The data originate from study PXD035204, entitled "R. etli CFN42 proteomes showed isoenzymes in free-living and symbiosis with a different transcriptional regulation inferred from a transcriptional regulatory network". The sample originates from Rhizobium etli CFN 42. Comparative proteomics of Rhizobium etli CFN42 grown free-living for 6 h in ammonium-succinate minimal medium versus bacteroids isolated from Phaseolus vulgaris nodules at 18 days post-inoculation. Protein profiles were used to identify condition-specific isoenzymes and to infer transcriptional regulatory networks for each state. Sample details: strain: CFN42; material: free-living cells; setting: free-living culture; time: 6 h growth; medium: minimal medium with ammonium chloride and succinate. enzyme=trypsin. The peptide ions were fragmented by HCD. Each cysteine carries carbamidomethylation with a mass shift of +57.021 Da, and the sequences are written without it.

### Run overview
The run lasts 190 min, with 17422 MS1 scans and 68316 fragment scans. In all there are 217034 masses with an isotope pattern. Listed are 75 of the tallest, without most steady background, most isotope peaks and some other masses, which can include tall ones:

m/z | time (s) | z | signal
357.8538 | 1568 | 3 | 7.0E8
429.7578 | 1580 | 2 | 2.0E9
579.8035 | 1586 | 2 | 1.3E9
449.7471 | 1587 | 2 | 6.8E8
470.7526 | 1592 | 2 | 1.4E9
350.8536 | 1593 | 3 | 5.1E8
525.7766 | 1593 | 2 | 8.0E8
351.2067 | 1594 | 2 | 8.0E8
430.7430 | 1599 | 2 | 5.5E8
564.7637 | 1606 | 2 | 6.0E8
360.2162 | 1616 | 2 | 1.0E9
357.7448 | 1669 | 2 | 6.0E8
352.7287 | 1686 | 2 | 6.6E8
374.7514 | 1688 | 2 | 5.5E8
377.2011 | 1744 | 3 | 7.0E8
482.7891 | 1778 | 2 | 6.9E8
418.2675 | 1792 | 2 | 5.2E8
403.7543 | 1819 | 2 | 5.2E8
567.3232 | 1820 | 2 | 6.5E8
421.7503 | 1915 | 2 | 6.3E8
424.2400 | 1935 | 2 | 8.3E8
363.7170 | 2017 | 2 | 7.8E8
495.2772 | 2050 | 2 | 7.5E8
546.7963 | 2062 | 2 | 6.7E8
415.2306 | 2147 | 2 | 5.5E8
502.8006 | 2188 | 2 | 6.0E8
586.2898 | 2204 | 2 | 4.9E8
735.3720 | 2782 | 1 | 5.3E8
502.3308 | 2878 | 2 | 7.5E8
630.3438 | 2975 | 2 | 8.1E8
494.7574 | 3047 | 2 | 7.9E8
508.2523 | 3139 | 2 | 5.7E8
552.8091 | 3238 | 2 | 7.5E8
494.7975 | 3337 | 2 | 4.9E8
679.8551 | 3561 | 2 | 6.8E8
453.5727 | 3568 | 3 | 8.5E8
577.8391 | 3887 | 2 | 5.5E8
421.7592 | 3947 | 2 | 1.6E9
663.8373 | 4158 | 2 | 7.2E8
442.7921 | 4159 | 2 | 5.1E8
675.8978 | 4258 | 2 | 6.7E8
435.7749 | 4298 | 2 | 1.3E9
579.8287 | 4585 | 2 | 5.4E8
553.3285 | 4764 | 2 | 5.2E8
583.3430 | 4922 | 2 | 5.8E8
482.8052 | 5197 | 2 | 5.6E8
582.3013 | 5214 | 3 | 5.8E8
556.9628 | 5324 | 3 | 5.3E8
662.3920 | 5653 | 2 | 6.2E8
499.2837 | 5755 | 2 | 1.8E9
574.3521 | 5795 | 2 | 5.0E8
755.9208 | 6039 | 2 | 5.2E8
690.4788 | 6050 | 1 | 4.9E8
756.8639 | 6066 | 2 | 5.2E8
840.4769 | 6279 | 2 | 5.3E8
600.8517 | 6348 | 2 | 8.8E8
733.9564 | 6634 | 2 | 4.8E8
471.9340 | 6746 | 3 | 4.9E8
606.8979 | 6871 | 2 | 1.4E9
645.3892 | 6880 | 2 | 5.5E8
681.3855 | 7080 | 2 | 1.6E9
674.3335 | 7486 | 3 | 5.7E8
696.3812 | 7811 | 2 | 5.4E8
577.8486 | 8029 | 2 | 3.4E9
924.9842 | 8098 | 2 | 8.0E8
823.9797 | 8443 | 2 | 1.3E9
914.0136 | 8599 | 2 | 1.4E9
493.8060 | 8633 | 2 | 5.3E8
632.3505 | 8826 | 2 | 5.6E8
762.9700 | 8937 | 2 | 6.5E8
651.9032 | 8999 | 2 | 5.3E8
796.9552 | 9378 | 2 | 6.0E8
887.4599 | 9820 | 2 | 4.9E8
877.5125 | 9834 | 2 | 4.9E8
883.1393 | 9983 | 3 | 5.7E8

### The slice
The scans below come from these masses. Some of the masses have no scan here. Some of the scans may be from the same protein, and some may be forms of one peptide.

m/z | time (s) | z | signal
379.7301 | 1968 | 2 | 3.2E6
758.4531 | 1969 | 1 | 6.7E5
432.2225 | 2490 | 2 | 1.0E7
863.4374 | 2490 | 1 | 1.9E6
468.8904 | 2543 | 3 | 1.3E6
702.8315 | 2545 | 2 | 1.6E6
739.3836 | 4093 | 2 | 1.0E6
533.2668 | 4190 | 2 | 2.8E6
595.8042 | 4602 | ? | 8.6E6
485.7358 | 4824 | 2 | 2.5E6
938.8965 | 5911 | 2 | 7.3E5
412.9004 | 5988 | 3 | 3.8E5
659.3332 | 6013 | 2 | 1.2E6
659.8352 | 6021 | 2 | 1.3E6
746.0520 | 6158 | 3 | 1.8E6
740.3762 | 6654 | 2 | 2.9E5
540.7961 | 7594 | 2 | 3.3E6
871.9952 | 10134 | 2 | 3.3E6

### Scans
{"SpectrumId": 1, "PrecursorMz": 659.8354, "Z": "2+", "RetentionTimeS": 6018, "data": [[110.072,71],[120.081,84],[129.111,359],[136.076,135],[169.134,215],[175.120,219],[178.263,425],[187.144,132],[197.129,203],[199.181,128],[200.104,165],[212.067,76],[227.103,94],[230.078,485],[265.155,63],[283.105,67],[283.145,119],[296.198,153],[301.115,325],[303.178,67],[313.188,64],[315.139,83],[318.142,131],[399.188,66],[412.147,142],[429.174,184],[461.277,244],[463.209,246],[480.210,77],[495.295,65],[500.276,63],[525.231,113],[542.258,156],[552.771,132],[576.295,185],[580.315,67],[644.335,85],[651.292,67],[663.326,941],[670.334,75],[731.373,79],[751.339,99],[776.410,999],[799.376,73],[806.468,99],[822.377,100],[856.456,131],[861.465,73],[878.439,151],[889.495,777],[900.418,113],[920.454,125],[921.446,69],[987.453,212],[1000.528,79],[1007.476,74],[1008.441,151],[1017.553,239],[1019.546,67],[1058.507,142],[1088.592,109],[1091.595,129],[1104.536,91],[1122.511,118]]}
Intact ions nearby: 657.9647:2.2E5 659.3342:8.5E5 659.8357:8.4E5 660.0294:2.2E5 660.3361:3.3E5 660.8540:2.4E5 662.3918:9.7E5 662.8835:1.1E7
Shortlist:
  DNAQLLSICQR as its M+1 isotope	high, 99%
Peak identities:
ion	m/z
y1	175.120
y2	303.178
y3	463.209
y4	576.295
y5	663.326
y6	776.410
y7	889.495
y8	1017.553
y9	1088.592
b2	230.078
b3	301.115
b4	429.174
b5	542.258
y8-NH3	1000.528
y8-H2O++	500.276
b2-H2O	212.067
b3-H2O	283.105
b4-NH3	412.147
b5-NH3	525.231
internal AQ	200.104
internal AQL	313.188

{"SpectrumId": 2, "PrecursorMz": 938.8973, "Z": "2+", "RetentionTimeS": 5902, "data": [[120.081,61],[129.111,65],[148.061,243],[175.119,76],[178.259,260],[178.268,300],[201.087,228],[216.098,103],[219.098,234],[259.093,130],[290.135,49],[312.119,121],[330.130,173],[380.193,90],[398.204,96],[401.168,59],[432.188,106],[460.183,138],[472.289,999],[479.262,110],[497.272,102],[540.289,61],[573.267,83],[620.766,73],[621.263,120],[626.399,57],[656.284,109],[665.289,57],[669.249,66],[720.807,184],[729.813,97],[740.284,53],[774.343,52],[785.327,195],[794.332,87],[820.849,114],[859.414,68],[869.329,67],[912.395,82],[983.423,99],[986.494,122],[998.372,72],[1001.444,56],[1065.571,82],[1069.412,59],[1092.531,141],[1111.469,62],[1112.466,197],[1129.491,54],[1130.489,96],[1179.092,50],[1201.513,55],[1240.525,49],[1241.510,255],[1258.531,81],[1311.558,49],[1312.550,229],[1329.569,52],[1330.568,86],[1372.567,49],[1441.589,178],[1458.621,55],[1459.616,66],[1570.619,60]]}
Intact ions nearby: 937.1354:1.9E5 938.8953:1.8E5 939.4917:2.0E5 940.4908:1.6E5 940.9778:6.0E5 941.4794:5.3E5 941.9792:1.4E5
Shortlist:
  QSGGFLSDHAEEAEEAAE	high, 99%
Peak identities:
ion	m/z
y1	148.061
y2	219.098
y3	290.135
b2	216.098
b11	1129.491
b12	1258.531
b13	1329.569
b13++	665.289
b14	1458.621
b14++	729.813
b15++	794.332
y2-H2O	201.087
y4-H2O	401.168
b5-NH3	460.183
b6-NH3	573.267
b9-NH3	912.395
b10-NH3	983.423
b11-NH3	1112.466
b12-H2O	1240.525
b12-NH3	1241.510
b12-H2O++	620.766
b12-NH3++	621.263
b13-H2O	1311.558
b13-NH3	1312.550
b13-H2O++	656.284
b14-NH3	1441.589
b14-H2O++	720.807
b15-NH3	1570.619
b15-H2O++	785.327
b16-H2O++	820.849
internal EE	259.093
internal AEE-H2O	312.119
internal AEE	330.130
imm(F)	120.081
b14 iso1	1459.616

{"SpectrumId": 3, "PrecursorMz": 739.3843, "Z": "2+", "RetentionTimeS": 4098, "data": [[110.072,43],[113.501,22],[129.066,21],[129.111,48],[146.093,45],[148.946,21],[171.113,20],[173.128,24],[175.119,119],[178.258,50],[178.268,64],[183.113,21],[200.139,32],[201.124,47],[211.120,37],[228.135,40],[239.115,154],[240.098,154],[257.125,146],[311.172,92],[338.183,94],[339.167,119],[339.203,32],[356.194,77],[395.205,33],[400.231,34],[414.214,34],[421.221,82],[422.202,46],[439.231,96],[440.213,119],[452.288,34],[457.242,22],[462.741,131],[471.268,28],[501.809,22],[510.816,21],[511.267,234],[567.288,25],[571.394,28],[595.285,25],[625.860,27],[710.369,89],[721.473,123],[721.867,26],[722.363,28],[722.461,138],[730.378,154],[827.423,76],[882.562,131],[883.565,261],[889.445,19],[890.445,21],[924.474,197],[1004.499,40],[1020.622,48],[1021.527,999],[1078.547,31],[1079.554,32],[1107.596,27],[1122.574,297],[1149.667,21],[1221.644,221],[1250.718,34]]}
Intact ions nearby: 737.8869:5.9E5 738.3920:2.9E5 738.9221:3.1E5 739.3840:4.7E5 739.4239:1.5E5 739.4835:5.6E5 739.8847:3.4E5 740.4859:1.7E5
Shortlist:
  QQVTPPPMQAPQR	high, 99%
Peak identities:
ion	m/z
y1	175.119
y3	400.231
y4	471.268
y7	827.423
y7++	414.214
y8	924.474
y8++	462.741
y9	1021.527
y9++	511.267
y10	1122.574
y11	1221.644
b2	257.125
b3	356.194
b4	457.242
b10	1078.547
y9-NH3	1004.499
b2-H2O	239.115
b2-NH3	240.098
b3-H2O	338.183
b3-NH3	339.167
b4-H2O	439.231
b4-NH3	440.213
internal VT-CO	173.128
internal VT-H2O	183.113
internal QV-CO	200.139
internal VT	201.124
internal QV	228.135
b10 iso1	1079.554

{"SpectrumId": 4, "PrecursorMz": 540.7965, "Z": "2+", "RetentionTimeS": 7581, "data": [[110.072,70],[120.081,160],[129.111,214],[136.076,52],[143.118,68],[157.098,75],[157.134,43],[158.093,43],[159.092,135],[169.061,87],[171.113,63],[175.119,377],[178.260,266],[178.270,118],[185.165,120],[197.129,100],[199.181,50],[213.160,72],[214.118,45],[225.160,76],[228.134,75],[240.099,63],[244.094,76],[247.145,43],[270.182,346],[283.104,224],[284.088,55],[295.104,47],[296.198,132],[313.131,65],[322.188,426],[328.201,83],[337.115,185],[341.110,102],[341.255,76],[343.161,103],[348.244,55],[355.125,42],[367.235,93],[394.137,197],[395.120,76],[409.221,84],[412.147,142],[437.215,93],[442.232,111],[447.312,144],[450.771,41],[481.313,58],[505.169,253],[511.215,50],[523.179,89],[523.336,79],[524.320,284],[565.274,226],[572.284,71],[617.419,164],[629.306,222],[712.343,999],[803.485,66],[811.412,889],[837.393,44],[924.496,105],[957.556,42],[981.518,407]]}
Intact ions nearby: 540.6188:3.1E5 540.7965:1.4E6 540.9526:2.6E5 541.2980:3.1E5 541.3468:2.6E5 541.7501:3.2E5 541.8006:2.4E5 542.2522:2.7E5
Shortlist:
  VGIVFQDFR	high, 99%
Peak identities:
ion	m/z
y1	175.119
y2	322.188
y3	437.215
y4	565.274
y5	712.343
y6	811.412
y7	924.496
y8	981.518
b2	157.098
b3	270.182
y1-NH3	158.093
internal GI-CO	143.118
internal GI	171.113
internal IV-CO	185.165
internal IV	213.160
internal QD	244.094
internal VF	247.145
imm(F)	120.081

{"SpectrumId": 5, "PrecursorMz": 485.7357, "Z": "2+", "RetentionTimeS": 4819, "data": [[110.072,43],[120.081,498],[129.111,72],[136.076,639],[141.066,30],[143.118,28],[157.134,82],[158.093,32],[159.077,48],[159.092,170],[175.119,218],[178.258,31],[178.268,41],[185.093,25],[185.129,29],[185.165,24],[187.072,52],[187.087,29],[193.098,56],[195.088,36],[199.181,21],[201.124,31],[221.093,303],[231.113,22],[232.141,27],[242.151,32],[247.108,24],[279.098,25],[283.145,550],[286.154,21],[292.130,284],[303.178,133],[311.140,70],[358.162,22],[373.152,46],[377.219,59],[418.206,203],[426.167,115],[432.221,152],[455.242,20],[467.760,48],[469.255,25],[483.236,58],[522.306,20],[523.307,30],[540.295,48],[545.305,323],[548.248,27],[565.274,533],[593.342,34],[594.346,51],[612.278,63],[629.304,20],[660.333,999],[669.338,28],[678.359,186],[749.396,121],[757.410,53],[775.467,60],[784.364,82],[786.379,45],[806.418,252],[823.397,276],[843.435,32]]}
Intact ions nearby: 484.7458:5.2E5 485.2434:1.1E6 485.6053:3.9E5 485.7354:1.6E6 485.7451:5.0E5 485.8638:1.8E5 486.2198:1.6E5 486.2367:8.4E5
Shortlist:
  FYDLEAGR	high, 99%
Peak identities:
ion	m/z
y1	175.119
y2	232.141
y3	303.178
y4	432.221
y5	545.305
y6	660.333
y7	823.397
b2	311.140
b3	426.167
y1-NH3	158.093
y3-NH3	286.154
a2	283.145
internal YD	279.098
internal DLE	358.162
imm(F)	120.081
imm(Y)	136.076

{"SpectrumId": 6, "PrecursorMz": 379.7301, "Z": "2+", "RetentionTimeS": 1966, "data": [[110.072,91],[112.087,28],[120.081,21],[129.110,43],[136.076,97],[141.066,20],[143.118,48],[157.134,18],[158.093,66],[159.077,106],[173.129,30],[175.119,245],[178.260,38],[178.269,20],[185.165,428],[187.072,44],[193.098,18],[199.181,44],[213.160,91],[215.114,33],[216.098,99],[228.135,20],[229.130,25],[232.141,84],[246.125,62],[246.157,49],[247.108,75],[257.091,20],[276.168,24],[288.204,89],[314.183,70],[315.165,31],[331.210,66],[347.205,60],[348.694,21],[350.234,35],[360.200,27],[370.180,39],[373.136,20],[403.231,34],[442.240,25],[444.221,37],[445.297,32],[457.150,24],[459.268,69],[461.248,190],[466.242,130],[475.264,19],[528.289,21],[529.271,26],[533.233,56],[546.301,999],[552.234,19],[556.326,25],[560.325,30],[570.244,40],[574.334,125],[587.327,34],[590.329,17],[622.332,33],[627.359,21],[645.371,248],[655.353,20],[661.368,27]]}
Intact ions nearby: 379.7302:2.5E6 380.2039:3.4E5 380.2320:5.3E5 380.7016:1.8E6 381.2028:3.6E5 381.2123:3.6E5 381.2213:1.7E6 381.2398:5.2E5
Shortlist:
  IVSQVGR	high, 98%
Peak identities:
ion	m/z
y1	175.119
y2	232.141
y3	331.210
y4	459.268
y5	546.301
y6	645.371
b2	213.160
y1-NH3	158.093
y2-NH3	215.114
y3-NH3	314.183
y4-NH3	442.240
y5-H2O	528.289
y5-NH3	529.271
y6-H2O	627.359
a2	185.165
internal SQ	216.098
internal QV	228.135
internal VSQ	315.165
imm(R-NH3)	112.087

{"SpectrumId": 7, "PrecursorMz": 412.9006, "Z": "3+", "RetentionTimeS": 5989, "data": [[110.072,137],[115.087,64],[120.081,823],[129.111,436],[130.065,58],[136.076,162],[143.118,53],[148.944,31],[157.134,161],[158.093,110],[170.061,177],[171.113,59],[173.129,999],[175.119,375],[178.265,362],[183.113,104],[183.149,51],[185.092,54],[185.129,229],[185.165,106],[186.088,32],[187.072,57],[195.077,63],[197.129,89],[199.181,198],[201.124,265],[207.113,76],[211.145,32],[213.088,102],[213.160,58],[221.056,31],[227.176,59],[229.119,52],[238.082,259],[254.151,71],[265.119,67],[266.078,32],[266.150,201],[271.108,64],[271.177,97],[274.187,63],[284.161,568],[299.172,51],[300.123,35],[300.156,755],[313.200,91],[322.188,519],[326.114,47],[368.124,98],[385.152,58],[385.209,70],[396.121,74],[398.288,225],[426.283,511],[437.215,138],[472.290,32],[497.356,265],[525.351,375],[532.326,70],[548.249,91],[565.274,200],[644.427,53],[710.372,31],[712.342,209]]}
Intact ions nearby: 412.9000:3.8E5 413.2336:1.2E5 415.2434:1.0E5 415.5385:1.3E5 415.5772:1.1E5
Relative to scan 4, the neutral mass is about 156.10 Da heavier. Shared peaks include scan 4's y1, y2, y3, y4 and y5. Shifted by that mass: scan 4's b2 to 313.200 (b3 here), b3 to 426.283 (b4 here).
Shortlist:
  RVGIVFQDFR	high, 99%
Peak identities:
ion	m/z
y1	175.119
y2	322.188
y3	437.215
y4	565.274
y5	712.342
b3	313.200
b4	426.283
b5	525.351
y1-NH3	158.093
y4-NH3	548.249
b2-NH3++	120.081
a4	398.288
a5	497.356

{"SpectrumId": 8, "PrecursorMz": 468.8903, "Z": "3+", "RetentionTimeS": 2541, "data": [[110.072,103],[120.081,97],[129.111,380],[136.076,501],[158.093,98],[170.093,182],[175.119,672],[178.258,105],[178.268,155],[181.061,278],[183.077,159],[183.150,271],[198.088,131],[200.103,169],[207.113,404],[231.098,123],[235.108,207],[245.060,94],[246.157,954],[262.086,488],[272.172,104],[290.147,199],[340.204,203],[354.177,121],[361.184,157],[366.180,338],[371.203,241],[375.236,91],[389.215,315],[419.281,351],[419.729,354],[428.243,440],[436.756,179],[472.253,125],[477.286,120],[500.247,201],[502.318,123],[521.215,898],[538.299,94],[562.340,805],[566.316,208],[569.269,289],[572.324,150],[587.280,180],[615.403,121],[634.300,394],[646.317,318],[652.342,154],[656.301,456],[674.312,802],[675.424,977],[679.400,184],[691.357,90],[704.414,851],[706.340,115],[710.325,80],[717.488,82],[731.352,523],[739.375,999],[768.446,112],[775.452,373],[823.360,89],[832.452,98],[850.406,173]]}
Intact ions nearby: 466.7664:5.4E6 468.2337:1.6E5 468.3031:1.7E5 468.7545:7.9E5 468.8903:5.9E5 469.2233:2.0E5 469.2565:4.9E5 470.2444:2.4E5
Shortlist:
  RVDESSPICDAR	high, 99%
Peak identities:
ion	m/z
y1	175.119
y2	246.157
y3	361.184
y4	521.215
y5	634.300
y6	731.352
y6++	366.180
b3	371.203
b4	500.247
b5	587.280
b6	674.312
y1-NH3	158.093
b2-NH3++	120.081
b3-NH3	354.177
b5-H2O	569.269
b6-H2O	656.301
a4	472.253
a6	646.317

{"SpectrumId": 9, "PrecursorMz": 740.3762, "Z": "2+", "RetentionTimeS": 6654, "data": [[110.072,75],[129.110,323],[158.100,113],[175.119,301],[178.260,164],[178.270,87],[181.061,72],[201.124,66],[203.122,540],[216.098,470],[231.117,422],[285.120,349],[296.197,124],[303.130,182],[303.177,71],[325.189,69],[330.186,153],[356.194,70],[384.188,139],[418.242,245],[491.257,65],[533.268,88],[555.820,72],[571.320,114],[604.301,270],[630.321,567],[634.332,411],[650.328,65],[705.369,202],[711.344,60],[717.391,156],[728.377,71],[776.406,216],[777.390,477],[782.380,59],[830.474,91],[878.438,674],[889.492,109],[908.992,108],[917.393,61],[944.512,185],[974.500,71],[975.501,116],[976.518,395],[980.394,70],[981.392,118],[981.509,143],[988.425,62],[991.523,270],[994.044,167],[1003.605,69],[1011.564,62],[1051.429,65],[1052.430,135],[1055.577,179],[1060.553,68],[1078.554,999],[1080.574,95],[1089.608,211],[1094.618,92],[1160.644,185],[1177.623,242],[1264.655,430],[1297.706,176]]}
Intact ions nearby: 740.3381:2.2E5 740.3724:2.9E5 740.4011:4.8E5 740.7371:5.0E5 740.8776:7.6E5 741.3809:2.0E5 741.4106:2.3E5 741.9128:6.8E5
Shortlist:
  SQSVSLTFPDGSVR	high, 99%
Peak identities:
ion	m/z
y1	175.119
y4	418.242
y5	533.268
y6	630.321
y7	777.390
y8	878.438
y9	991.523
y10	1078.554
y11	1177.623
y12	1264.655
b2	216.098
b3	303.130
y9-NH3	974.500
y10-H2O	1060.553
b3-H2O	285.120
b4-H2O	384.188
internal SL	201.124

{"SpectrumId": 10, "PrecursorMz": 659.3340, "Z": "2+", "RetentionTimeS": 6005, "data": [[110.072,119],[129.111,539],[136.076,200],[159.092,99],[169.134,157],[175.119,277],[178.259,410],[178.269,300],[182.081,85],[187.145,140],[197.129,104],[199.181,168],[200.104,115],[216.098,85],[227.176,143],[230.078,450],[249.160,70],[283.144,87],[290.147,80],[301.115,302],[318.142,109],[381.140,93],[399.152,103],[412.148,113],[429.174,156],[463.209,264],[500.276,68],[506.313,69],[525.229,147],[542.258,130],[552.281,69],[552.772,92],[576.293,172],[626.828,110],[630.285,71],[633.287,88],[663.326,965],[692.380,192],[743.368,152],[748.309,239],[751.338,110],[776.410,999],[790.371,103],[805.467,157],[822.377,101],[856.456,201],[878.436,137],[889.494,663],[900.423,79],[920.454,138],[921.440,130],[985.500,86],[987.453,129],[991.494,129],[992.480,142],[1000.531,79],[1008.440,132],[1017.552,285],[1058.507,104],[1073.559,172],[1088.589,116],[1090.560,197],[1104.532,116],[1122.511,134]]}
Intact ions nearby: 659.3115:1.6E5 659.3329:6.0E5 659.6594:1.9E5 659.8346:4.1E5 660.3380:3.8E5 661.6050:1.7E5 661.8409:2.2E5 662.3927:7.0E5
Shortlist:
  DNAQLLSICQR	high, 99%
Peak identities:
ion	m/z
y1	175.119
y3	463.209
y4	576.293
y5	663.326
y6	776.410
y7	889.494
y8	1017.552
y9	1088.589
b2	230.078
b3	301.115
b4	429.174
b5	542.258
y8-NH3	1000.531
y8-H2O++	500.276
b4-NH3	412.148
b5-NH3	525.229
internal LL-CO	199.181
internal AQ	200.104
internal LL	227.176

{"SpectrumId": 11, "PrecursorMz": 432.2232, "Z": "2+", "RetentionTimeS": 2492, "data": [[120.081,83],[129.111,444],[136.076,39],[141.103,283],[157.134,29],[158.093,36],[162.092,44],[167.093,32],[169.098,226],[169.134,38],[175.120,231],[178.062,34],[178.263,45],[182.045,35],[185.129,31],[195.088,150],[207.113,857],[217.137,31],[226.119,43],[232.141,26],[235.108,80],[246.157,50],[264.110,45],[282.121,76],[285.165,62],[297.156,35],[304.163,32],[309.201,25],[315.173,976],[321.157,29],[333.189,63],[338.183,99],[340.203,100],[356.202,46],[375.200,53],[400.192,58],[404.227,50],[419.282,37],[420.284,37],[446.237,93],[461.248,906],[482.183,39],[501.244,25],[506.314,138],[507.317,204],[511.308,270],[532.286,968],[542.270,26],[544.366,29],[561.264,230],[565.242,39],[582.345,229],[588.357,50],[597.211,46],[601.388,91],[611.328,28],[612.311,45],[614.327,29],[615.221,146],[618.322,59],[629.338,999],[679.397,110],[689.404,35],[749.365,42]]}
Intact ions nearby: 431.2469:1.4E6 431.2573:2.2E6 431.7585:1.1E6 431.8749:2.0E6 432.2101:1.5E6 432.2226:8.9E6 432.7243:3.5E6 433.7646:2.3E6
Shortlist:
  SFPAGATGR	high, 99%
Peak identities:
ion	m/z
y1	175.120
y2	232.141
y3	333.189
y4	404.227
y5	461.248
y6	532.286
y7	629.338
y7++	315.173
b2	235.108
y1-NH3	158.093
y7-H2O	611.328
y7-NH3	612.311
a2	207.113
a3	304.163
internal PA-CO	141.103
internal PA	169.098
internal PAG	226.119
internal PAGA	297.156
imm(F)	120.081

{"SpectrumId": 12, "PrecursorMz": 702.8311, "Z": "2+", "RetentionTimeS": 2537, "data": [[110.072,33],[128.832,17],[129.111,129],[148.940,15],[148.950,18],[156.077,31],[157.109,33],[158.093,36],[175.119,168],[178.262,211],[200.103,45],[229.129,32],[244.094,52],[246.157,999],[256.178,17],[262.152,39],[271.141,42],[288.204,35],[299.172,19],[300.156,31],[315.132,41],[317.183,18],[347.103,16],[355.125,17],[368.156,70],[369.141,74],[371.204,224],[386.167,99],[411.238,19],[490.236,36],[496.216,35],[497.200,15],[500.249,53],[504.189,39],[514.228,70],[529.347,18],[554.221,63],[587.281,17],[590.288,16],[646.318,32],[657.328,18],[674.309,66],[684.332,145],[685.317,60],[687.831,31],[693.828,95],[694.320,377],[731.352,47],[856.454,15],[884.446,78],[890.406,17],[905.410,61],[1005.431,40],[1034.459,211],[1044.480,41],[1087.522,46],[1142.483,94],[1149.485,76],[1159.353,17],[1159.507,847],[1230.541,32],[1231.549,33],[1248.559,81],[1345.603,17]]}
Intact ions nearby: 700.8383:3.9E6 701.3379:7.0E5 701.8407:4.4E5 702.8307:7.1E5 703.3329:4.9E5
Same neutral mass as scan 8, in a different charge state and at about the same time. Recurring here: that scan's b3, b4, b5, b6, y1, y2 and y6.
Shortlist:
  RVDESSPICDAR	high, 99%
Peak identities:
ion	m/z
y1	175.119
y2	246.157
y6	731.352
y8	905.410
y9	1034.459
y10	1149.485
y11	1248.559
b2	256.178
b3	371.204
b4	500.249
b5	587.281
b6	674.309
b8	884.446
b9	1044.480
b10	1159.507
b11	1230.541
y1-H2O	157.109
y1-NH3	158.093
y2-NH3	229.129
y4-NH3	504.189
b9-NH3++	514.228
b10-NH3	1142.483
a6	646.318
a8	856.454
parent-H2O++	693.828
parent-NH3++	694.320
internal CDA	347.103
b11 iso1	1231.549

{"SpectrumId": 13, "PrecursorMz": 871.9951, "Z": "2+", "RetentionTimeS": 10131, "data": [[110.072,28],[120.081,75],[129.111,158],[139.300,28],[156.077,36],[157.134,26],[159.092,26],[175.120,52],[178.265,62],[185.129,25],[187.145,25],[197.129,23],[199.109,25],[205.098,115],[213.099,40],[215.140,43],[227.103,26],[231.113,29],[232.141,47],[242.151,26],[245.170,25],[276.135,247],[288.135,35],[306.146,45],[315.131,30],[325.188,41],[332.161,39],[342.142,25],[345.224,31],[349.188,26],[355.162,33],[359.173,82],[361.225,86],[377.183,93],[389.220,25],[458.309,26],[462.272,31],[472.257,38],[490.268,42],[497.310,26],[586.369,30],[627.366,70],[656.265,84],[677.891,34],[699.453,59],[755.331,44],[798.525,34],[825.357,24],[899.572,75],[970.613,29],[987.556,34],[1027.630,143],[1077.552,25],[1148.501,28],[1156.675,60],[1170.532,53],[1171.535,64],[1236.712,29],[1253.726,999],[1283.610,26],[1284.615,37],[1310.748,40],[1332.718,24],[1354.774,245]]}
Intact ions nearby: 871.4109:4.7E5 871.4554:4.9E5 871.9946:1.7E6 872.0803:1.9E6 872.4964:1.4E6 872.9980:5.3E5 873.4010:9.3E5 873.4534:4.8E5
Shortlist:
  FGAITPEGATVLQIIGR	high, 99%
Peak identities:
ion	m/z
y1	175.120
y2	232.141
y3	345.224
y4	458.309
y5	586.369
y6	699.453
y7	798.525
y8	899.572
y9	970.613
y10	1027.630
y11	1156.675
y12	1253.726
y12++	627.366
y13	1354.774
y13++	677.891
b2	205.098
b3	276.135
b4	389.220
b5	490.268
b5-H2O	472.257
a4	361.225
a5	462.272
internal AI-CO	157.134
internal AI	185.129
internal IT-CO	187.145
internal IT-H2O	197.129
internal TP	199.109
internal IT	215.140
internal PE	227.103
internal LQ	242.151
internal PEGA	355.162
imm(F)	120.081

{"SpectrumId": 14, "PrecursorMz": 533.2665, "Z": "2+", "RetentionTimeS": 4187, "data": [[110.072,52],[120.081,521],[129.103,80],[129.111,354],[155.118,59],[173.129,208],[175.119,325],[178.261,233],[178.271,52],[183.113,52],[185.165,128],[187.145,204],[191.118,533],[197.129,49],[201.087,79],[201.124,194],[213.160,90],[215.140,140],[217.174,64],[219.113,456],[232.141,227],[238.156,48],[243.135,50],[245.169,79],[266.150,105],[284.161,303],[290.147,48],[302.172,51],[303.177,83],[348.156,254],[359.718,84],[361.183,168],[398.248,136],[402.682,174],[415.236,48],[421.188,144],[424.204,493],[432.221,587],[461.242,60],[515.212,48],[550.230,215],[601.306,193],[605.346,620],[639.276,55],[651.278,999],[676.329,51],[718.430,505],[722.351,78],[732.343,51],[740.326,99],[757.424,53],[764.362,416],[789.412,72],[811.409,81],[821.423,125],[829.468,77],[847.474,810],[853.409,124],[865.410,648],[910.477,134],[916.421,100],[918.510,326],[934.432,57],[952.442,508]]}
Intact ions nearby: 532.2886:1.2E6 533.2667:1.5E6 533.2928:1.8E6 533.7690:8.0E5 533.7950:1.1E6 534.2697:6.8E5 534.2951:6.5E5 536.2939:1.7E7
Shortlist:
  LSTLTEMDR	high, 99%
Peak identities:
ion	m/z
y1	175.119
y2	290.147
y3	421.188
y4	550.230
y5	651.278
y6	764.362
y7	865.410
y8	952.442
b2	201.124
b3	302.172
y7-H2O++	424.204
y8-H2O	934.432
b2-H2O	183.113
b3-H2O	284.161
a2	173.129

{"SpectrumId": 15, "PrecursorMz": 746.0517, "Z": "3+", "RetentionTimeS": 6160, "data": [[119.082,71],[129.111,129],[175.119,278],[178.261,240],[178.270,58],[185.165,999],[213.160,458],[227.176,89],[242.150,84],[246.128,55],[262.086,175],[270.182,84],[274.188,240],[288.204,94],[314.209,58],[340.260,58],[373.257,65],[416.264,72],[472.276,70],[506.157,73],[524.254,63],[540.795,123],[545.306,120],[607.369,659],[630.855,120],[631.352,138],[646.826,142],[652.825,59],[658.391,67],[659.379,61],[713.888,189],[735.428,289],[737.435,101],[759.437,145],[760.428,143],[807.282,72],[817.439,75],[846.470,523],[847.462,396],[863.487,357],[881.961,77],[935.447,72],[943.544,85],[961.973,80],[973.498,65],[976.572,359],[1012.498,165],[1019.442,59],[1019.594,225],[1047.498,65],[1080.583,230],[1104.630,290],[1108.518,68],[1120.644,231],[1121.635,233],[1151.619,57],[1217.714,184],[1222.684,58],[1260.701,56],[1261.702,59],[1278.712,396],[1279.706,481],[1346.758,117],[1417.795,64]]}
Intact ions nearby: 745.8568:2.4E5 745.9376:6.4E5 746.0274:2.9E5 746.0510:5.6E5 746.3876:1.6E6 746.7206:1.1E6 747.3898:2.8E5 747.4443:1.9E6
Shortlist:
  VITCEDTAELQLQQPHVVR	high, 99%
Peak identities:
ion	m/z
y1	175.119
y2	274.188
y3	373.257
y5	607.369
y6	735.428
y7	863.487
y8	976.572
y9	1104.630
y10	1217.714
y11	1346.758
y12	1417.795
y14++	817.439
y15++	881.961
y16++	961.973
y17++	1012.498
b2	213.160
b3	314.209
b9	1019.442
a2	185.165
internal LQ	242.150
internal TC	262.086
internal TCED	506.157

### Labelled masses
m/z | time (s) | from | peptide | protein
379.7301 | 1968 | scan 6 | IVSQVGR | cpaF
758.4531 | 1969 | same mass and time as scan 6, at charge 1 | IVSQVGR | cpaF
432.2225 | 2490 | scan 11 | SFPAGATGR | thrS
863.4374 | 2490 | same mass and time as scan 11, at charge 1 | SFPAGATGR | thrS
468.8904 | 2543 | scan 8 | RVDESSPICDAR | cpaF
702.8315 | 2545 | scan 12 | RVDESSPICDAR | cpaF
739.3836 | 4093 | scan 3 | QQVTPPPMQAPQR | cpaF
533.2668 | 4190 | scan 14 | LSTLTEMDR | Probable ABC transporter, ATP-binding protein (Q2K5S7)
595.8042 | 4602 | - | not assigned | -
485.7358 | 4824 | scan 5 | FYDLEAGR | Probable ABC transporter, ATP-binding protein (Q2K5S7)
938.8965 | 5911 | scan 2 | QSGGFLSDHAEEAEEAAE | Probable ABC transporter, ATP-binding protein (Q2K5S7)
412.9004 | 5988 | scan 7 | RVGIVFQDFR | ftsE
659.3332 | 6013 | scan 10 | DNAQLLSICQR | cpaF
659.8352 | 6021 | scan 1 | DNAQLLSICQR as its M+1 isotope | cpaF
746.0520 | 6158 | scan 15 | VITCEDTAELQLQQPHVVR | cpaF
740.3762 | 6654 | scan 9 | SQSVSLTFPDGSVR | thrS
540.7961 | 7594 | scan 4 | VGIVFQDFR | ftsE
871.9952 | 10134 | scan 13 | FGAITPEGATVLQIIGR | cpaF

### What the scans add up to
- Scans 1, 3, 6, 8, 10, 12, 13 and 15: 6 peptides of Pilus assembly secretion ATP-binding protein (cpaF, Q2KDQ4). These scans cover residues 46-58, 173-202, 241-257 and 289-307 of its 491 residues.
- Scans 2, 5 and 14: 3 peptides of Probable ABC transporter, ATP-binding protein (RHE_CH03042, Q2K5S7). These scans cover residues 410-417, 561-569 and 601-618 of its 618 residues.
- Scans 4 and 7: 2 peptides of Cell division ATP-binding protein FtsE (ftsE, Q2K3N6). These scans cover residues 97-106 of its 236 residues.
- Scans 9 and 11: 2 peptides of Threonine--tRNA ligase (thrS, Q2K859). These scans cover residues 2-24 of its 668 residues.